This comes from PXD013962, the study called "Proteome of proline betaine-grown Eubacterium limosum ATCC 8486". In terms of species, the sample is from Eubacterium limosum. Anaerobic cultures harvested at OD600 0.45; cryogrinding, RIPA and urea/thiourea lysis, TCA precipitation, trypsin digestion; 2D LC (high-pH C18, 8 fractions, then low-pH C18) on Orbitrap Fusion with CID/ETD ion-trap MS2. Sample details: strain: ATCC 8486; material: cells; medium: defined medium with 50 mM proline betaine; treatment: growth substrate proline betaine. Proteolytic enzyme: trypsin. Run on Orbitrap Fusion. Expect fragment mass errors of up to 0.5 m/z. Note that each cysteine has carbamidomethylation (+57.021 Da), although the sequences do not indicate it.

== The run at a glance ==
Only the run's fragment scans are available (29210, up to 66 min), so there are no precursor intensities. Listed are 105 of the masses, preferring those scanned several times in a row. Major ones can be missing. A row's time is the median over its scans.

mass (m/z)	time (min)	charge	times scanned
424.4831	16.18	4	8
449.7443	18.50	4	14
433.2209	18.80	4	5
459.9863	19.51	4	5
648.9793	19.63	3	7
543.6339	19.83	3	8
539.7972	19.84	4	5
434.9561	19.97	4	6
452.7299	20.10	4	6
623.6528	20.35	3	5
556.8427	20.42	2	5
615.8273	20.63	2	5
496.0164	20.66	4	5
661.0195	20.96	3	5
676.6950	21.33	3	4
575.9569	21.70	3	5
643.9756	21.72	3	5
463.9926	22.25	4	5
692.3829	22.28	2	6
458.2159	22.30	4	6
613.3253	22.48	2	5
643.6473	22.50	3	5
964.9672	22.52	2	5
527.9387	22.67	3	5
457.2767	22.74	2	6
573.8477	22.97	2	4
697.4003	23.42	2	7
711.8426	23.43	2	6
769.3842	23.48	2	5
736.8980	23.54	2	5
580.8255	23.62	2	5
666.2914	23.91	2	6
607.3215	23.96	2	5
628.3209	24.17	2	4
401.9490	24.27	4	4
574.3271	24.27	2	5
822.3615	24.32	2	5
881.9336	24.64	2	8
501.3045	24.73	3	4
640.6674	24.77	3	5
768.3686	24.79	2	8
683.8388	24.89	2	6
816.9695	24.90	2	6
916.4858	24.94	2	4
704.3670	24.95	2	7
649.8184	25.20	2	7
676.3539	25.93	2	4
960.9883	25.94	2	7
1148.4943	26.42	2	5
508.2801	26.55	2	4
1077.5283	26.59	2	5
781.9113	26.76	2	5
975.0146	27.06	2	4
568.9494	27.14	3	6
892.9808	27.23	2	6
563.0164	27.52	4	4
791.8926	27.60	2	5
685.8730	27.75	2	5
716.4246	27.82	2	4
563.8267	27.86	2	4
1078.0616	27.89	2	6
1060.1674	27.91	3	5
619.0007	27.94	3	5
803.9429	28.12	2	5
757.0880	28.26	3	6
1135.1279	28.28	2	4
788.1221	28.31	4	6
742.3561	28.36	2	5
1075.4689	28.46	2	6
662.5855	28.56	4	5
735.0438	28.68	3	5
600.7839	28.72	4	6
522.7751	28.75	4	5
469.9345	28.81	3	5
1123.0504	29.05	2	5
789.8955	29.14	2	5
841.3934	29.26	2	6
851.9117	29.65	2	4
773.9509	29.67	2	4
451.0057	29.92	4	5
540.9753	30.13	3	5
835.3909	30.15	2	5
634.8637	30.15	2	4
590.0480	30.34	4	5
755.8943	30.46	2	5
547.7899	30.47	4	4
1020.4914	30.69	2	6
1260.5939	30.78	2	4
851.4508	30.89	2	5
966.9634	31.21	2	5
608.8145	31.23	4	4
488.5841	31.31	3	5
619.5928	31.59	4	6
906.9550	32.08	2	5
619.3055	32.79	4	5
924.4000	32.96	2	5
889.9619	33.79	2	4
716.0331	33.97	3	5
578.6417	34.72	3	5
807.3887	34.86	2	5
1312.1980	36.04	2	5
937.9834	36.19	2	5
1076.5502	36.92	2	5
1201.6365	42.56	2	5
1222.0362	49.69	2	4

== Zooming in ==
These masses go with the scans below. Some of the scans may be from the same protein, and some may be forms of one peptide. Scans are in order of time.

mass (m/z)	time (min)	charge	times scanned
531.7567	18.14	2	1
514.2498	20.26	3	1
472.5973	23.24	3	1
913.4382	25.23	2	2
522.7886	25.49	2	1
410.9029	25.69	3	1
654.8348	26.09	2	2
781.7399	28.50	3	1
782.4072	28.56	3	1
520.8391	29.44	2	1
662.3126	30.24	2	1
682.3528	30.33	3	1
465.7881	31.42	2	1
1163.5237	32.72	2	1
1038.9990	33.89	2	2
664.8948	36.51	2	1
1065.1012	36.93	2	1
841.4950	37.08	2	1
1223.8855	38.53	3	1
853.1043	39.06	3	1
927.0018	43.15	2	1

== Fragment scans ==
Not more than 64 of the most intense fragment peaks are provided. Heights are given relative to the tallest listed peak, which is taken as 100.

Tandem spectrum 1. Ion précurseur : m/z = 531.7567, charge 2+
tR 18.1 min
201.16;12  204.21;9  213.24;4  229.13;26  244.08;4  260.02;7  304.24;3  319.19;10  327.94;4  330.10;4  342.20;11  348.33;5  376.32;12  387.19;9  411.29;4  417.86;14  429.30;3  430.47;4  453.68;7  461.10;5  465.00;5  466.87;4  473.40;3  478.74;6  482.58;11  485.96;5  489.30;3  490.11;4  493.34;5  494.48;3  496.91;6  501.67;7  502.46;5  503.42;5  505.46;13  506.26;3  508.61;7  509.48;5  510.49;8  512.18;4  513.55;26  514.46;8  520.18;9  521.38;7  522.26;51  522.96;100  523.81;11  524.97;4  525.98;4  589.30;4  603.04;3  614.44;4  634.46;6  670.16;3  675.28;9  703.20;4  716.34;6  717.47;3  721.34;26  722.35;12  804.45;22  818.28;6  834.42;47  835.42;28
Labelled peaks: 376.32 is y3 | 721.34 is y6 | 834.42 is y7 | 417.86 is y7²⁺ | 482.58 is y8²⁺ | 229.13 is b2 | 342.20 is b3 | 429.30 is b4 | 411.29 is b4-H2O | 201.16 is a2 | 522.96 is precursor-H2O²⁺ | 722.35 is y6 M+1 | 835.42 is y7 M+1
Assignment: VELSEESNR
Confidence: very strong, 99%
Source protein: 2-hydroxyglutaryl-CoA dehydratase (B2M23_17455, A0AAC9W400)

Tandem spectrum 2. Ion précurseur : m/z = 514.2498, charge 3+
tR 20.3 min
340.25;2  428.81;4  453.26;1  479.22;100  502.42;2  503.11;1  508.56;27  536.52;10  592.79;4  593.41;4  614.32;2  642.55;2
Labelled peaks: 479.22 is y9²⁺ | 536.52 is y10²⁺ | 592.79 is y11²⁺ | 642.55 is y12²⁺ | 428.81 is y12³⁺ | 508.56 is precursor-H2O³⁺
Assignment: QEVLDDNISSGHAR
Confidence: strong, 90%
Source protein: Chromosome partitioning protein ParB (B2M23_03130, A0AAC9QRV2)

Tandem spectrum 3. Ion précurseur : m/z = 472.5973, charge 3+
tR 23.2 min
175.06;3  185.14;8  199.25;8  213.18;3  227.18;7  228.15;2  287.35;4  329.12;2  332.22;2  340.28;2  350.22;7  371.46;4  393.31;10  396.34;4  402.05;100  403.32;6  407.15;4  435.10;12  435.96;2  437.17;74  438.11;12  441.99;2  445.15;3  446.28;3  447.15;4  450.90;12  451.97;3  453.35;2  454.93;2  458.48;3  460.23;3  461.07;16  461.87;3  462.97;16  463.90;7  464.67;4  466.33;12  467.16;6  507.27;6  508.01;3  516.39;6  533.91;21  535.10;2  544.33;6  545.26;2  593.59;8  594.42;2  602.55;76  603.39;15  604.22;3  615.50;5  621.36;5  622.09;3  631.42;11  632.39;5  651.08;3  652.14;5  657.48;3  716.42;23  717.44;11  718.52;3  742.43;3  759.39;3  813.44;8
Labelled peaks: 403.32 is y3 | 631.42 is y5 | 759.39 is y6 | 437.17 is y7²⁺ | 533.91 is y9²⁺ | 602.55 is y10²⁺ | 402.05 is y10³⁺ | 435.10 is y11³⁺ | 213.18 is b2 | 350.22 is b3 | 407.15 is b4 | 544.33 is b5 | 657.48 is b6 | 393.31 is b7²⁺ | 450.90 is b8²⁺ | 593.59 is y10-H2O²⁺ | 185.14 is a2 | 545.26 is b5 M+1 | 632.39 is y5 M+1
Assignment: LVHGHIQDLIDR
Confidence: very strong, 99%
Source protein: 2-hydroxyglutaryl-CoA dehydratase (B2M23_17455, A0AAC9W400)

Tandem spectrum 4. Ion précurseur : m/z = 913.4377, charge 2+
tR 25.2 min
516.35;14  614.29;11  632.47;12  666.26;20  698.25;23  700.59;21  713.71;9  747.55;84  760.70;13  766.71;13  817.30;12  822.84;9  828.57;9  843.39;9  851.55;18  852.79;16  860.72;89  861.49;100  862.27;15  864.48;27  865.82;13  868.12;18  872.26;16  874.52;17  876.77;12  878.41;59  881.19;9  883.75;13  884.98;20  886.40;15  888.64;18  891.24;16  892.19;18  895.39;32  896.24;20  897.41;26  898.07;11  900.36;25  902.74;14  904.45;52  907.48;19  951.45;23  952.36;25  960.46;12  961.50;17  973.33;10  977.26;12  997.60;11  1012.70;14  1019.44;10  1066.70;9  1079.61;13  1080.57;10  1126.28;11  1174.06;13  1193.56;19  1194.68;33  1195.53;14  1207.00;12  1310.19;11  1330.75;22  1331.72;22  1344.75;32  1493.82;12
Labelled peaks: 516.35 is y4 | 864.48 is y7 | 951.45 is y8 | 1079.61 is y9 | 1193.56 is y10 | 1330.75 is y11 | 1493.82 is y12 | 747.55 is y12²⁺ | 632.47 is b5 | 874.52 is b7 | 961.50 is b8 | 614.29 is b5-H2O | 1080.57 is y9 M+1 | 1331.72 is y11 M+1
Assignment: SPFYHNQSAYNLVER picked at isotope +1
Confidence: very strong, 99%
Source protein: Single-stranded-DNA-specific exonuclease RecJ (recJ, A0ABT5UKV6)

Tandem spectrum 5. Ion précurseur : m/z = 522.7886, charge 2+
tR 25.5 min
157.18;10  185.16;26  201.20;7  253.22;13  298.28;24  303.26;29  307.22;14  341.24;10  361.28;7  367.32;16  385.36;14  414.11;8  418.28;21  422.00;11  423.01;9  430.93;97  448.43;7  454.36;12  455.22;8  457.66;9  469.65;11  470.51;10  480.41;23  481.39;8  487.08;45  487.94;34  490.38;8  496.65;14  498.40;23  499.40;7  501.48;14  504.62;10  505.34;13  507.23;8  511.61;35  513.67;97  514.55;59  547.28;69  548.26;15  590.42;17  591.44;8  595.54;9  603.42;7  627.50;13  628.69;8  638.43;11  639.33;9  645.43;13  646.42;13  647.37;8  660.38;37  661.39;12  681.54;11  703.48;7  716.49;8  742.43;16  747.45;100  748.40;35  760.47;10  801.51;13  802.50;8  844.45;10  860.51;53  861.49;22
Labelled peaks: 303.26 is y2 | 418.28 is y3 | 547.28 is y4 | 660.38 is y5 | 747.45 is y6 | 860.51 is y7 | 430.93 is y7²⁺ | 185.16 is b2 | 298.28 is b3 | 385.36 is b4 | 498.40 is b5 | 627.50 is b6 | 742.43 is b7 | 367.32 is b4-H2O | 480.41 is b5-H2O | 157.18 is a2 or y1-H2O | 513.67 is precursor-H2O²⁺ | 499.40 is b5 M+1 | 548.26 is y4 M+1 | 661.39 is y5 M+1 | 748.40 is y6 M+1 | 861.49 is y7 M+1
Assignment: ALLSLEDQR
Confidence: very strong, 99%
Source protein: Chromosome partitioning protein ParB (B2M23_03130, A0AAC9QRV2)

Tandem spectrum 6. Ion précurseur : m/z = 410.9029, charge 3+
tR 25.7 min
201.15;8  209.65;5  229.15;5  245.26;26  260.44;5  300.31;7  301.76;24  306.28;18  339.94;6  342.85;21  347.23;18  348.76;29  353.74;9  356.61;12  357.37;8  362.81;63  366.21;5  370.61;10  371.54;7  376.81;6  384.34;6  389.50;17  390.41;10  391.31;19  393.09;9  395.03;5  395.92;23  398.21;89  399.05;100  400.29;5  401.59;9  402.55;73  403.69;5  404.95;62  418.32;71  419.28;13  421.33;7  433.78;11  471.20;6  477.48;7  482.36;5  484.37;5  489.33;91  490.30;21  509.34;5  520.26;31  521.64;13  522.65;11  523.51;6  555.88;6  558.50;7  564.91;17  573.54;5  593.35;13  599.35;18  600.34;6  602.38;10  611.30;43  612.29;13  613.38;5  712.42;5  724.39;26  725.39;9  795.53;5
Labelled peaks: 347.23 is y3 | 418.32 is y4 | 489.33 is y5 | 245.26 is y5²⁺ | 602.38 is y6 | 301.76 is y6²⁺ | 366.21 is y7²⁺ | 482.36 is b4-H2O | 306.28 is b5-H2O²⁺ | 724.39 is b6-H2O | 362.81 is b6-H2O²⁺ | 398.21 is b7-H2O²⁺ | 433.78 is b8-H2O²⁺ | 404.95 is precursor-H2O³⁺ | 419.28 is y4 M+1 | 490.30 is y5 M+1 | 725.39 is b6-H2O M+1
Assignment: EKLEELAASIK
Confidence: very strong, 99%
Source protein: Chromosome partitioning protein ParB (B2M23_03130, A0AAC9QRV2)

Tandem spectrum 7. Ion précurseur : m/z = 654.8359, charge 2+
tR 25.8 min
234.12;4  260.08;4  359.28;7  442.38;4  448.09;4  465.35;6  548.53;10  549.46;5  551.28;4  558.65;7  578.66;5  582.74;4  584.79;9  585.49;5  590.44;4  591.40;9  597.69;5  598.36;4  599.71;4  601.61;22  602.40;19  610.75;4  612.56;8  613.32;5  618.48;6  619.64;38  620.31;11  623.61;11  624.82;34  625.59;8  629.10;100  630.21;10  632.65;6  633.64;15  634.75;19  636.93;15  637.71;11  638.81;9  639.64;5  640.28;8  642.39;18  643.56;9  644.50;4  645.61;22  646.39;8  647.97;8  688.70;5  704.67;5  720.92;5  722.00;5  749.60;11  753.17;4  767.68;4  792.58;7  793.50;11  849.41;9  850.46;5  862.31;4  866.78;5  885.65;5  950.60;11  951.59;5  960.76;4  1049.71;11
Labelled peaks: 234.12 is y2 | 591.40 is y5 | 792.58 is y8 | 849.41 is y9 | 950.60 is y10 | 1049.71 is y11 | 260.08 is b2 | 359.28 is b3 | 442.38 is b4-H2O | 850.46 is y9 M+1 | 951.59 is y10 M+1
Assignment: VCVTGSGGLMISK
Confidence: strong, 90%
Source protein: 2-hydroxyglutaryl-CoA dehydratase (B2M23_17455, A0AAC9W400)

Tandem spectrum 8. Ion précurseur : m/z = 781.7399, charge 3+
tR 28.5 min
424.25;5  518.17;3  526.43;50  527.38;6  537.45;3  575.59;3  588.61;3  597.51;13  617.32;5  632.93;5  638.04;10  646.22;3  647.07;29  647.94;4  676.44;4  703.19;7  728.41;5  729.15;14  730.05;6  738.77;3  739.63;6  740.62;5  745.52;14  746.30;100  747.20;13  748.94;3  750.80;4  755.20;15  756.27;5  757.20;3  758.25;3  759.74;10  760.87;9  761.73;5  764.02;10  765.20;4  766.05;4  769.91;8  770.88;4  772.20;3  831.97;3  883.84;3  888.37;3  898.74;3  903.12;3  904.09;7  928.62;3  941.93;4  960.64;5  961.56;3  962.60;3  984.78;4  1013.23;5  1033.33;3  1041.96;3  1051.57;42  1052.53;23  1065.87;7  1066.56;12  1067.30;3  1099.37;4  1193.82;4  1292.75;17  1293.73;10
Labelled peaks: 424.25 is y3 | 537.45 is y4 | 739.63 is y6 | 1051.57 is y10 | 526.43 is y10²⁺ | 898.74 is y16²⁺ | 984.78 is y18²⁺ | 676.44 is b6 | 1193.82 is b10 | 597.51 is b10²⁺ | 1292.75 is b11 | 647.07 is b11²⁺ | 904.09 is b17²⁺ | 960.64 is b18²⁺ | 1099.37 is b20²⁺ | 638.04 is b11-H2O²⁺ | 745.52 is a7 | 1052.53 is y10 M+1 | 1293.73 is b11 M+1
Assignment: VLYATKPYEQVPGSAMALYNK
Confidence: very strong, 99%
Source protein: 2-hydroxyglutaryl-CoA dehydratase (B2M23_17455, A0AAC9W400)

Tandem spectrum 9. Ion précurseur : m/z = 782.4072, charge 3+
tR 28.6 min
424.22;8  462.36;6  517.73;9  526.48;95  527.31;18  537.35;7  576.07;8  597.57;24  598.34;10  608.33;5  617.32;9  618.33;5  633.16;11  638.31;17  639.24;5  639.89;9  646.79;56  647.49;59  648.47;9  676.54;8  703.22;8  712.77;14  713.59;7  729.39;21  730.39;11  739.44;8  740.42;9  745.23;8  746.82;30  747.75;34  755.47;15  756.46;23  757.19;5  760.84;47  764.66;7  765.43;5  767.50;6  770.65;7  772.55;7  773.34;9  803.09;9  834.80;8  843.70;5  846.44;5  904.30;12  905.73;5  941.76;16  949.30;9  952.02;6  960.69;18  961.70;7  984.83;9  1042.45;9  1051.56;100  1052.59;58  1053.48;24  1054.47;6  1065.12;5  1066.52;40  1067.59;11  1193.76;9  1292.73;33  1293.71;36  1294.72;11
Labelled peaks: 424.22 is y3 | 537.35 is y4 | 608.33 is y5 | 739.44 is y6 | 1051.56 is y10 | 526.48 is y10²⁺ | 576.07 is y11²⁺ | 639.89 is y12²⁺ | 949.30 is y17²⁺ | 633.16 is y17³⁺ | 984.83 is y18²⁺ | 1066.52 is y19²⁺ | 676.54 is b6 | 773.34 is b7 | 1193.76 is b10 | 597.57 is b10²⁺ | 1292.73 is b11 | 646.79 is b11²⁺ | 767.50 is b14²⁺ | 803.09 is b15²⁺ | 904.30 is b17²⁺ | 960.69 is b18²⁺ | 1042.45 is b19²⁺ | 755.47 is b7-H2O | 756.46 is b7-NH3 | 1052.59 is y10 M+1
Assignment: VLYATKPYEQVPGSAMALYNK picked at isotope +2
Confidence: very strong, 98%
Source protein: 2-hydroxyglutaryl-CoA dehydratase (B2M23_17455, A0AAC9W400)

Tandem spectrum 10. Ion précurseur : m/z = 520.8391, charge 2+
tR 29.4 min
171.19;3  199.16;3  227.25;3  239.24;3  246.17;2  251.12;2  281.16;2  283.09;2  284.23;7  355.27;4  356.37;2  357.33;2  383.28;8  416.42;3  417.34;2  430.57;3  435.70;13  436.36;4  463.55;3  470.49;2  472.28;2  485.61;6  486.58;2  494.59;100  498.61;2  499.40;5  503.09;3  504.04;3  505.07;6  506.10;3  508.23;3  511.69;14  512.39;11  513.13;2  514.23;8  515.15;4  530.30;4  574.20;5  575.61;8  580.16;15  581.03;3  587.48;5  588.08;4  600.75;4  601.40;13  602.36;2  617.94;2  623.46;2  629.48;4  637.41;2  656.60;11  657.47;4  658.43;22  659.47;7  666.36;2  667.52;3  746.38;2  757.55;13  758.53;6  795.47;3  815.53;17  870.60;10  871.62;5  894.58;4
Labelled peaks: 246.17 is y2 | 472.28 is y4 | 601.40 is y5 | 658.43 is y6 | 757.55 is y7 | 870.60 is y8 | 435.70 is y8²⁺ | 171.19 is b2 | 284.23 is b3 | 383.28 is b4 | 795.47 is b8 | 894.58 is b9 | 355.27 is a4 | 511.69 is precursor-H2O²⁺ | 602.36 is y5 M+1 | 659.47 is y6 M+1 | 758.53 is y7 M+1 | 871.62 is y8 M+1
Assignment: VAIVGEILVK
Confidence: very strong, 99%
Source protein: 2-hydroxyglutaryl-CoA dehydratase (B2M23_17455, A0AAC9W400)

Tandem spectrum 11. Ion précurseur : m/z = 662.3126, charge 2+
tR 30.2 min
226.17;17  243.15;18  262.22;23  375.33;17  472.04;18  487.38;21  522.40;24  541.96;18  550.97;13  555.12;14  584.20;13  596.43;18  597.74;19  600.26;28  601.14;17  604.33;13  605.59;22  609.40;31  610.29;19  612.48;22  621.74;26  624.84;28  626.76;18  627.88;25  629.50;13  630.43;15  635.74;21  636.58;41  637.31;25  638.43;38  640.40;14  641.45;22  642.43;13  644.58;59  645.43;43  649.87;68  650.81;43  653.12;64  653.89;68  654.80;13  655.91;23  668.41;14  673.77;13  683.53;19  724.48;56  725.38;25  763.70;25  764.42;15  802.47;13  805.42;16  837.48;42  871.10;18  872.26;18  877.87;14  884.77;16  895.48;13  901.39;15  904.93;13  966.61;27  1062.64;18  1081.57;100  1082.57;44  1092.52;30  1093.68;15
Labelled peaks: 262.22 is y2 | 375.33 is y3 | 522.40 is y4 | 609.40 is y5 | 724.48 is y6 | 837.48 is y7 | 966.61 is y8 | 1081.57 is y9 | 605.59 is y10²⁺ | 243.15 is b2 | 487.38 is b4 | 600.26 is b5 | 802.47 is b7 | 1062.64 is b9 | 226.17 is b2-NH3 | 653.12 is precursor-H2O²⁺ | 725.38 is y6 M+1 | 1082.57 is y9 M+1
Assignment: NQDELDSFLSR
Confidence: very strong, 99%
Source protein: 2-hydroxyglutaryl-CoA dehydratase (B2M23_17455, A0AAC9W400)

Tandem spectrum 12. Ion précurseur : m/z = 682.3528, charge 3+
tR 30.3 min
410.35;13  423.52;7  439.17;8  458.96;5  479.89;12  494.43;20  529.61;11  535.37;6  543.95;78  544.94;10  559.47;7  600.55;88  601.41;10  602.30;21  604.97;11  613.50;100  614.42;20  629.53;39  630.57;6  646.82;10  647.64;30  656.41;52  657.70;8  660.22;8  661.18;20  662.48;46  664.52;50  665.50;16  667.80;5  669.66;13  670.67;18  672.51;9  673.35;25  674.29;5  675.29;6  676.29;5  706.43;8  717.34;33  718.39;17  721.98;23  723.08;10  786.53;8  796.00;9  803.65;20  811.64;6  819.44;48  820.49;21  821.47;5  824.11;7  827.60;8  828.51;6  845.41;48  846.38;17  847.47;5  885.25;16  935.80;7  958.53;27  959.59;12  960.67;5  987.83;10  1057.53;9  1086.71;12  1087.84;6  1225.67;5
Labelled peaks: 439.17 is y3 | 602.30 is y4 | 717.34 is y5 | 845.41 is y6 | 958.53 is y7 | 479.89 is y7²⁺ | 1057.53 is y8 | 529.61 is y8²⁺ | 1225.67 is y10 | 613.50 is y10²⁺ | 706.43 is b6 | 819.44 is b7 | 410.35 is b7²⁺ | 458.96 is b8²⁺ | 494.43 is b9²⁺ | 1086.71 is b10 | 543.95 is b10²⁺ | 600.55 is b11²⁺ | 664.52 is b12²⁺ | 721.98 is b13²⁺ | 803.65 is b14²⁺ | 885.25 is b15²⁺ | 718.39 is y5 M+1 | 820.49 is b7 M+1 | 846.38 is y6 M+1 | 959.59 is y7 M+1 | 1087.84 is b10 M+1
Assignment: FNHHGLIPAVLQDYYTR picked at isotope +1
Confidence: strong, 90%
Source protein: Histidine biosynthesis bifunctional protein HisIE (hisI, A0AAC9QSN9)

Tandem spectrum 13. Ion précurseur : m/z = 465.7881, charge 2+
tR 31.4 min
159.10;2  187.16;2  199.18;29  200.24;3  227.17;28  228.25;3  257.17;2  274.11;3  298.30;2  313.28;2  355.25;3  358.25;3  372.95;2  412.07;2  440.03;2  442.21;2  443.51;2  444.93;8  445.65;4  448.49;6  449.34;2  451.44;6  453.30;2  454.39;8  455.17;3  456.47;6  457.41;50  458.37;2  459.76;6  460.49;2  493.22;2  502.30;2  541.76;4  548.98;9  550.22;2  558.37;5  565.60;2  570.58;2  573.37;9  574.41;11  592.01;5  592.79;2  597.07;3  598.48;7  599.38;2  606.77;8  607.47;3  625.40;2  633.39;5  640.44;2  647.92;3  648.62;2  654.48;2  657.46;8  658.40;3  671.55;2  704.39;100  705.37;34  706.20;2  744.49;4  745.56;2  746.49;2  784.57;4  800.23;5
Labelled peaks: 573.37 is y5 | 704.39 is y6 | 227.17 is b2 | 358.25 is b3 | 558.37 is b5 | 784.57 is b7 | 355.25 is y3-H2O | 199.18 is a2 | 705.37 is y6 M+1
Assignment: LIMAELLK
Confidence: very strong, 99%
Source protein: 2-hydroxyglutaryl-CoA dehydratase (B2M23_17455, A0AAC9W400)

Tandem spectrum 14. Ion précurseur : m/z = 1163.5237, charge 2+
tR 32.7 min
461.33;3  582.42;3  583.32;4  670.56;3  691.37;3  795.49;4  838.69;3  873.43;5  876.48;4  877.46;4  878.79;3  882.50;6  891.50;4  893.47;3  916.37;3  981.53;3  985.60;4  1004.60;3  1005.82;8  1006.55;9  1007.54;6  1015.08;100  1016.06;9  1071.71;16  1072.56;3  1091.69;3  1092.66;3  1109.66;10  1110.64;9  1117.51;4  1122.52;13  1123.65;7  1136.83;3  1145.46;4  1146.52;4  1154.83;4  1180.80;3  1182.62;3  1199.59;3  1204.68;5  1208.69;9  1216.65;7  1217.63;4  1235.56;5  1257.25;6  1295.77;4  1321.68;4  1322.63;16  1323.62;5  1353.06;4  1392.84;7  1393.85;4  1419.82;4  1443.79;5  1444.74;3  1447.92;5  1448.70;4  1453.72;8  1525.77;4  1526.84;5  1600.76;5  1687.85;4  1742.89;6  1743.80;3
Labelled peaks: 461.33 is y4 | 691.37 is y6 | 893.47 is y8 | 1007.54 is y9 | 1122.52 is y10 | 1235.56 is y11 | 1322.63 is y12 | 1453.72 is y13 | 1600.76 is y14 | 1687.85 is y15 | 1015.08 is y18²⁺ | 1071.71 is y19²⁺ | 873.43 is b8 | 1004.60 is b9 | 1091.69 is b10 | 1204.68 is b11 | 876.48 is y8-NH3 | 1123.65 is y10 M+1 | 1323.62 is y12 M+1
Assignment: ALIPDESFMSIDNSDTENAEK
Confidence: very strong, 99%
Source protein: Chromosome partitioning protein ParB (B2M23_03130, A0AAC9QRV2)

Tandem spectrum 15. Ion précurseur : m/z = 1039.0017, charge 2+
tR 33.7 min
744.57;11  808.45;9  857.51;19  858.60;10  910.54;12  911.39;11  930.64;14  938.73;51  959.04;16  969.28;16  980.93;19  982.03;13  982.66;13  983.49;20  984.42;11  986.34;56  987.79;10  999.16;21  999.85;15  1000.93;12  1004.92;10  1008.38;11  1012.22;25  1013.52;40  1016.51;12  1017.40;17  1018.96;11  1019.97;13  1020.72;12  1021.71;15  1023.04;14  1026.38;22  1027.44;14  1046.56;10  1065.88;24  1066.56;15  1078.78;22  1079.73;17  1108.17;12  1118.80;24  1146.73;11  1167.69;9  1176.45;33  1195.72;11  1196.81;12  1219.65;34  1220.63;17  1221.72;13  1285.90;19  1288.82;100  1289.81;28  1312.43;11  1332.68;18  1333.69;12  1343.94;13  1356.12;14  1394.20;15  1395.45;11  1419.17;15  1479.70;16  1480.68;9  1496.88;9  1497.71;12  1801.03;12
Labelled peaks: nothing assigned
Assignment: no peptide assigned

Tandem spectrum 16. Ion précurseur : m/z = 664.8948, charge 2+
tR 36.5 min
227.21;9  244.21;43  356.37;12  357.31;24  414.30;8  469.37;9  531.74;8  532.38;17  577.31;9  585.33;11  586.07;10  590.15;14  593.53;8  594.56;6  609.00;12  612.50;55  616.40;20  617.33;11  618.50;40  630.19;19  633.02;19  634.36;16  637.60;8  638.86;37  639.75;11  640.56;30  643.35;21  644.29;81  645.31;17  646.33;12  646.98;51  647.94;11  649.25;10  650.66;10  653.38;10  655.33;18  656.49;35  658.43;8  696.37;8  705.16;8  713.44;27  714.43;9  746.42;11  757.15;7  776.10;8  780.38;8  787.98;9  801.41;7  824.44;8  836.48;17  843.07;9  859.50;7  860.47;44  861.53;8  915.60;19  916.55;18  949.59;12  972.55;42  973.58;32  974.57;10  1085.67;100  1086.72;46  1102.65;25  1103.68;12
Labelled peaks: 244.21 is y2 | 357.31 is y3 | 414.30 is y4 | 713.44 is y7 | 860.47 is y8 | 973.58 is y9 | 1102.65 is y10 | 227.21 is b2 | 356.37 is b3 | 469.37 is b4 | 616.40 is b5 | 915.60 is b8 | 972.55 is b9 | 1085.67 is b10 | 696.37 is y7-NH3 | 617.33 is b5 M+1 | 714.43 is y7 M+1 | 861.53 is y8 M+1 | 974.57 is y9 M+1 | 1086.72 is b10 M+1 | 1103.68 is y10 M+1
Assignment: LIEIFGELGIPK
Confidence: very strong, 99%
Source protein: 2-hydroxyglutaryl-CoA dehydratase (B2M23_17455, A0AAC9W400)

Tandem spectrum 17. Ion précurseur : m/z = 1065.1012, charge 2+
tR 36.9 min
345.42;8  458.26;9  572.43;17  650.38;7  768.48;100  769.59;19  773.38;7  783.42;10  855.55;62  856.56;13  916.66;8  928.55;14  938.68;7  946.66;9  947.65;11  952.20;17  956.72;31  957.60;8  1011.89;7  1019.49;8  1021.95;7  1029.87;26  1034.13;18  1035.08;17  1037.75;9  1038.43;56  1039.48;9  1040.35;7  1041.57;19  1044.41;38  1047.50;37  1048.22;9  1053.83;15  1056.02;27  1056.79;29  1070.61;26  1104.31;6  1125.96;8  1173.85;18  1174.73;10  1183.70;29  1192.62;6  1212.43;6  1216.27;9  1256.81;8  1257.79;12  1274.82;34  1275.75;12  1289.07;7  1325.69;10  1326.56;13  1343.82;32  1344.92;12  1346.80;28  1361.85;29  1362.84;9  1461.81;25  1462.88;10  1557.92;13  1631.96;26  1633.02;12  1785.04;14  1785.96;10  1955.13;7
Labelled peaks: 345.42 is y3 | 458.26 is y4 | 572.43 is y5 | 768.48 is y7 | 855.55 is y8 | 956.72 is y9 | 1070.61 is y10 | 1183.70 is y11 | 1346.80 is y12 | 1461.81 is y13 | 1631.96 is y15 | 916.66 is y17²⁺ | 952.20 is y18²⁺ | 783.42 is b8 | 946.66 is b9 | 1173.85 is b11 | 1274.82 is b12 | 1361.85 is b13 | 1557.92 is b15 | 1785.04 is b17 | 1955.13 is b19 | 938.68 is y9-H2O | 650.38 is b7-H2O | 928.55 is b9-H2O | 1041.57 is b10-H2O | 1256.81 is b12-H2O | 1257.79 is b12-NH3 | 1343.82 is b13-H2O | 1056.02 is precursor-H2O²⁺ | 769.59 is y7 M+1 | 856.56 is y8 M+1 | 957.60 is y9 M+1 | 1174.73 is b11 M+1 | 1275.75 is b12 M+1 | 1344.92 is b13-H2O M+1 | 1362.84 is b13 M+1 | 1462.88 is y13 M+1 | 1633.02 is y15 M+1 | 1785.96 is b17 M+1
Assignment: IIASLGIDYLNTSPVNLGIR
Confidence: very strong, 99%
Source protein: Single-stranded-DNA-specific exonuclease RecJ (recJ, A0ABT5UKV6)

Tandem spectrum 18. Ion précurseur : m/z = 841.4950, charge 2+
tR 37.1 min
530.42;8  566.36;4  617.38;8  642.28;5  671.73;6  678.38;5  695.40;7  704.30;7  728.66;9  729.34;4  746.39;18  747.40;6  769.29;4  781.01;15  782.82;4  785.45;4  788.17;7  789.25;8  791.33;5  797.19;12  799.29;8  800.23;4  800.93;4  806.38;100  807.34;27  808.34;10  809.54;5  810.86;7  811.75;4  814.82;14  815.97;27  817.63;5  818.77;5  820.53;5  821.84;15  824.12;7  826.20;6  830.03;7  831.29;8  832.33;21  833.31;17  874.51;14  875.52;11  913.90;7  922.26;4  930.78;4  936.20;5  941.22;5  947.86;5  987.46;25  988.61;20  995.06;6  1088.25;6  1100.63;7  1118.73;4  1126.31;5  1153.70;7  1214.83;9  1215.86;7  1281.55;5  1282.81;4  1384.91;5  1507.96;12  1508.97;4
Labelled peaks: 530.42 is y4 | 617.38 is y5 | 746.39 is y6 | 874.51 is y7 | 987.46 is y8 | 1100.63 is y9 | 1214.83 is y10 | 1384.91 is y12 | 728.66 is y13²⁺ | 695.40 is b7 | 1507.96 is b14 | 729.34 is y6-NH3 | 678.38 is b7-NH3 | 832.33 is precursor-H2O²⁺ | 747.40 is y6 M+1 | 988.61 is y8 M+1 | 1215.86 is y10 M+1 | 1508.97 is b14 M+1
Assignment: LLAGLNILQESELIR
Confidence: very strong, 99%
Source protein: Single-stranded-DNA-specific exonuclease RecJ (recJ, A0ABT5UKV6)

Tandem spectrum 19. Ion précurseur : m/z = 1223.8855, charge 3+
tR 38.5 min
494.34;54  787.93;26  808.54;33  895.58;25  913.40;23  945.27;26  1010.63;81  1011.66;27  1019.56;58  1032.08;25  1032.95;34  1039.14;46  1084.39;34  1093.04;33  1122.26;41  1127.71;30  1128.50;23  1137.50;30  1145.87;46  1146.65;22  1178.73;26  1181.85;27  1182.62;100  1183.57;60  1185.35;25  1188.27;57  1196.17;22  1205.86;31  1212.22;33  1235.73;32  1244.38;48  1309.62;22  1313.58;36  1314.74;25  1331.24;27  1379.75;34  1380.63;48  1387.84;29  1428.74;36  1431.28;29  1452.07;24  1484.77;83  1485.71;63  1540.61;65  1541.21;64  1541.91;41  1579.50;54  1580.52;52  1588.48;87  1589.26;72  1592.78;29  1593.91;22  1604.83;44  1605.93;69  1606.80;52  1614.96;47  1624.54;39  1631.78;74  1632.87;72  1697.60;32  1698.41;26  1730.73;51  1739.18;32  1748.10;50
Labelled peaks: nothing assigned
Assignment: no peptide assigned

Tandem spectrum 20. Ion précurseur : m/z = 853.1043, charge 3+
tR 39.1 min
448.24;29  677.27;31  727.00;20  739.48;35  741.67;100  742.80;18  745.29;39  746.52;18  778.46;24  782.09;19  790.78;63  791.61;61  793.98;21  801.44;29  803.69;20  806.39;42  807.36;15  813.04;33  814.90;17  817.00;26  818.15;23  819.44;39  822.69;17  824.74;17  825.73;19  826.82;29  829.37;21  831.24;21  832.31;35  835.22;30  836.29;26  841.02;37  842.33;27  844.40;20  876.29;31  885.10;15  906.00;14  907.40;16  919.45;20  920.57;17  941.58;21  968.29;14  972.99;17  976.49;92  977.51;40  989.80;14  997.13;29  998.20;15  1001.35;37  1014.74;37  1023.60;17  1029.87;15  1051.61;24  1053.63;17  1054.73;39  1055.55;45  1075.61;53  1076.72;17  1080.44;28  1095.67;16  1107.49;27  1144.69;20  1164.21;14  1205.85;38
Labelled peaks: 448.24 is y4 | 677.27 is y6 | 806.39 is y7 | 919.45 is y8 | 976.49 is y9 | 1075.61 is y10 | 745.29 is b7 | 842.33 is b8 | 941.58 is b9 | 741.67 is b14²⁺ | 790.78 is b15²⁺ | 819.44 is b16²⁺ | 876.29 is b17²⁺ | 1205.85 is b23²⁺ | 782.09 is b15-H2O²⁺ | 807.36 is y7 M+1 | 977.51 is y9 M+1 | 1076.72 is y10 M+1
Assignment: EAGMEQVPVISLNLVGLEDNPGFK picked at isotope +1
Confidence: moderate, 80%
Other contenders: EAGMEQVPVISLN[+0.9840]LVGLEDNPGFK, very weak, 5%
Source protein: 2-hydroxyglutaryl-CoA dehydratase (B2M23_17455, A0AAC9W400)

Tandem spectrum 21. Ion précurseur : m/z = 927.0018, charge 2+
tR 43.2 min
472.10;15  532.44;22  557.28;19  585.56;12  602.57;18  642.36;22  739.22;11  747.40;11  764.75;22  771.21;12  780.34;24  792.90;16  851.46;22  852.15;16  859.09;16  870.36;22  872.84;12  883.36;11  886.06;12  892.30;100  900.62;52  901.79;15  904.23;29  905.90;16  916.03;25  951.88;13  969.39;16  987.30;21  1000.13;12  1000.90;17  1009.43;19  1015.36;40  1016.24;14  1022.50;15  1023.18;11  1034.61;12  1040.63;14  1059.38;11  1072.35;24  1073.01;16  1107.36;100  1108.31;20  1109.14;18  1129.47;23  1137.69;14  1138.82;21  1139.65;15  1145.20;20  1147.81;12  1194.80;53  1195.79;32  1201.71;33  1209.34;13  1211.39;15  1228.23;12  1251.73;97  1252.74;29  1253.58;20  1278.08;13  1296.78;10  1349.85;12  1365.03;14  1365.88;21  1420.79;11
Labelled peaks: 1040.63 is y8 | 1137.69 is y9 | 1194.80 is y10 | 1251.73 is y11 | 1365.03 is y12 | 602.57 is b6 | 1349.85 is b13 | 585.56 is b6-NH3 | 642.36 is b7-NH3 | 1195.79 is y10 M+1 | 1252.74 is y11 M+1
Assignment: GNVAFLGGPLYFLSELR
Confidence: strong, 90%
Source protein: 2-hydroxyglutaryl-CoA dehydratase (B2M23_17455, A0AAC9W400)

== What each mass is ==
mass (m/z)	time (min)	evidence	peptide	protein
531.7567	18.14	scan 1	VELSEESNR	2-hydroxyglutaryl-CoA dehydratase (A0AAC9W400)
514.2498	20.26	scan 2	QEVLDDNISSGHAR	Chromosome partitioning protein ParB (A0AAC9QRV2)
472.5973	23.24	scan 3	LVHGHIQDLIDR	2-hydroxyglutaryl-CoA dehydratase (A0AAC9W400)
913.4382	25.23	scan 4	SPFYHNQSAYNLVER picked at isotope +1	recJ
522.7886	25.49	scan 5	ALLSLEDQR	Chromosome partitioning protein ParB (A0AAC9QRV2)
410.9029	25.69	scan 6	EKLEELAASIK	Chromosome partitioning protein ParB (A0AAC9QRV2)
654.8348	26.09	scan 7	VCVTGSGGLMISK	2-hydroxyglutaryl-CoA dehydratase (A0AAC9W400)
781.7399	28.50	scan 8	VLYATKPYEQVPGSAMALYNK	2-hydroxyglutaryl-CoA dehydratase (A0AAC9W400)
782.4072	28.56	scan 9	VLYATKPYEQVPGSAMALYNK picked at isotope +2	2-hydroxyglutaryl-CoA dehydratase (A0AAC9W400)
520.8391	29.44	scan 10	VAIVGEILVK	2-hydroxyglutaryl-CoA dehydratase (A0AAC9W400)
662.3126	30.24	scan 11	NQDELDSFLSR	2-hydroxyglutaryl-CoA dehydratase (A0AAC9W400)
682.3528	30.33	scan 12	FNHHGLIPAVLQDYYTR picked at isotope +1	hisI
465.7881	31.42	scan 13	LIMAELLK	2-hydroxyglutaryl-CoA dehydratase (A0AAC9W400)
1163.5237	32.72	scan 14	ALIPDESFMSIDNSDTENAEK	Chromosome partitioning protein ParB (A0AAC9QRV2)
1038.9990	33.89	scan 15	unknown	-
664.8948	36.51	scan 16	LIEIFGELGIPK	2-hydroxyglutaryl-CoA dehydratase (A0AAC9W400)
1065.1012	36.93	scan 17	IIASLGIDYLNTSPVNLGIR	recJ
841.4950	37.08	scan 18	LLAGLNILQESELIR	recJ
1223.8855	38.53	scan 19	unknown	-
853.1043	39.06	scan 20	EAGMEQVPVISLNLVGLEDNPGFK picked at isotope +1 (uncertain)	2-hydroxyglutaryl-CoA dehydratase (A0AAC9W400)
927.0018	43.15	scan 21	GNVAFLGGPLYFLSELR	2-hydroxyglutaryl-CoA dehydratase (A0AAC9W400)

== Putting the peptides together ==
- Scans 1, 3, 7, 8, 9, 10, 11, 13, 16, 20 and 21: 10 peptides of 2-hydroxyglutaryl-CoA dehydratase (B2M23_17455, A0AAC9W400). These scans cover residues 41-48, 61-73, 209-225, 292-302, 698-706, 727-738, 805-816, 1111-1134, 1156-1176 and 1217-1226 of its 1409 residues.
- Scans 2, 5, 6 and 14: 4 peptides of Chromosome partitioning protein ParB (B2M23_03130, A0AAC9QRV2). These scans cover residues 13-33, 57-67 and 179-201 of its 299 residues.
- Scans 4, 17 and 18: 3 peptides of Single-stranded-DNA-specific exonuclease RecJ (recJ, A0ABT5UKV6). These scans cover residues 246-265, 564-578 and 639-653 of its 690 residues.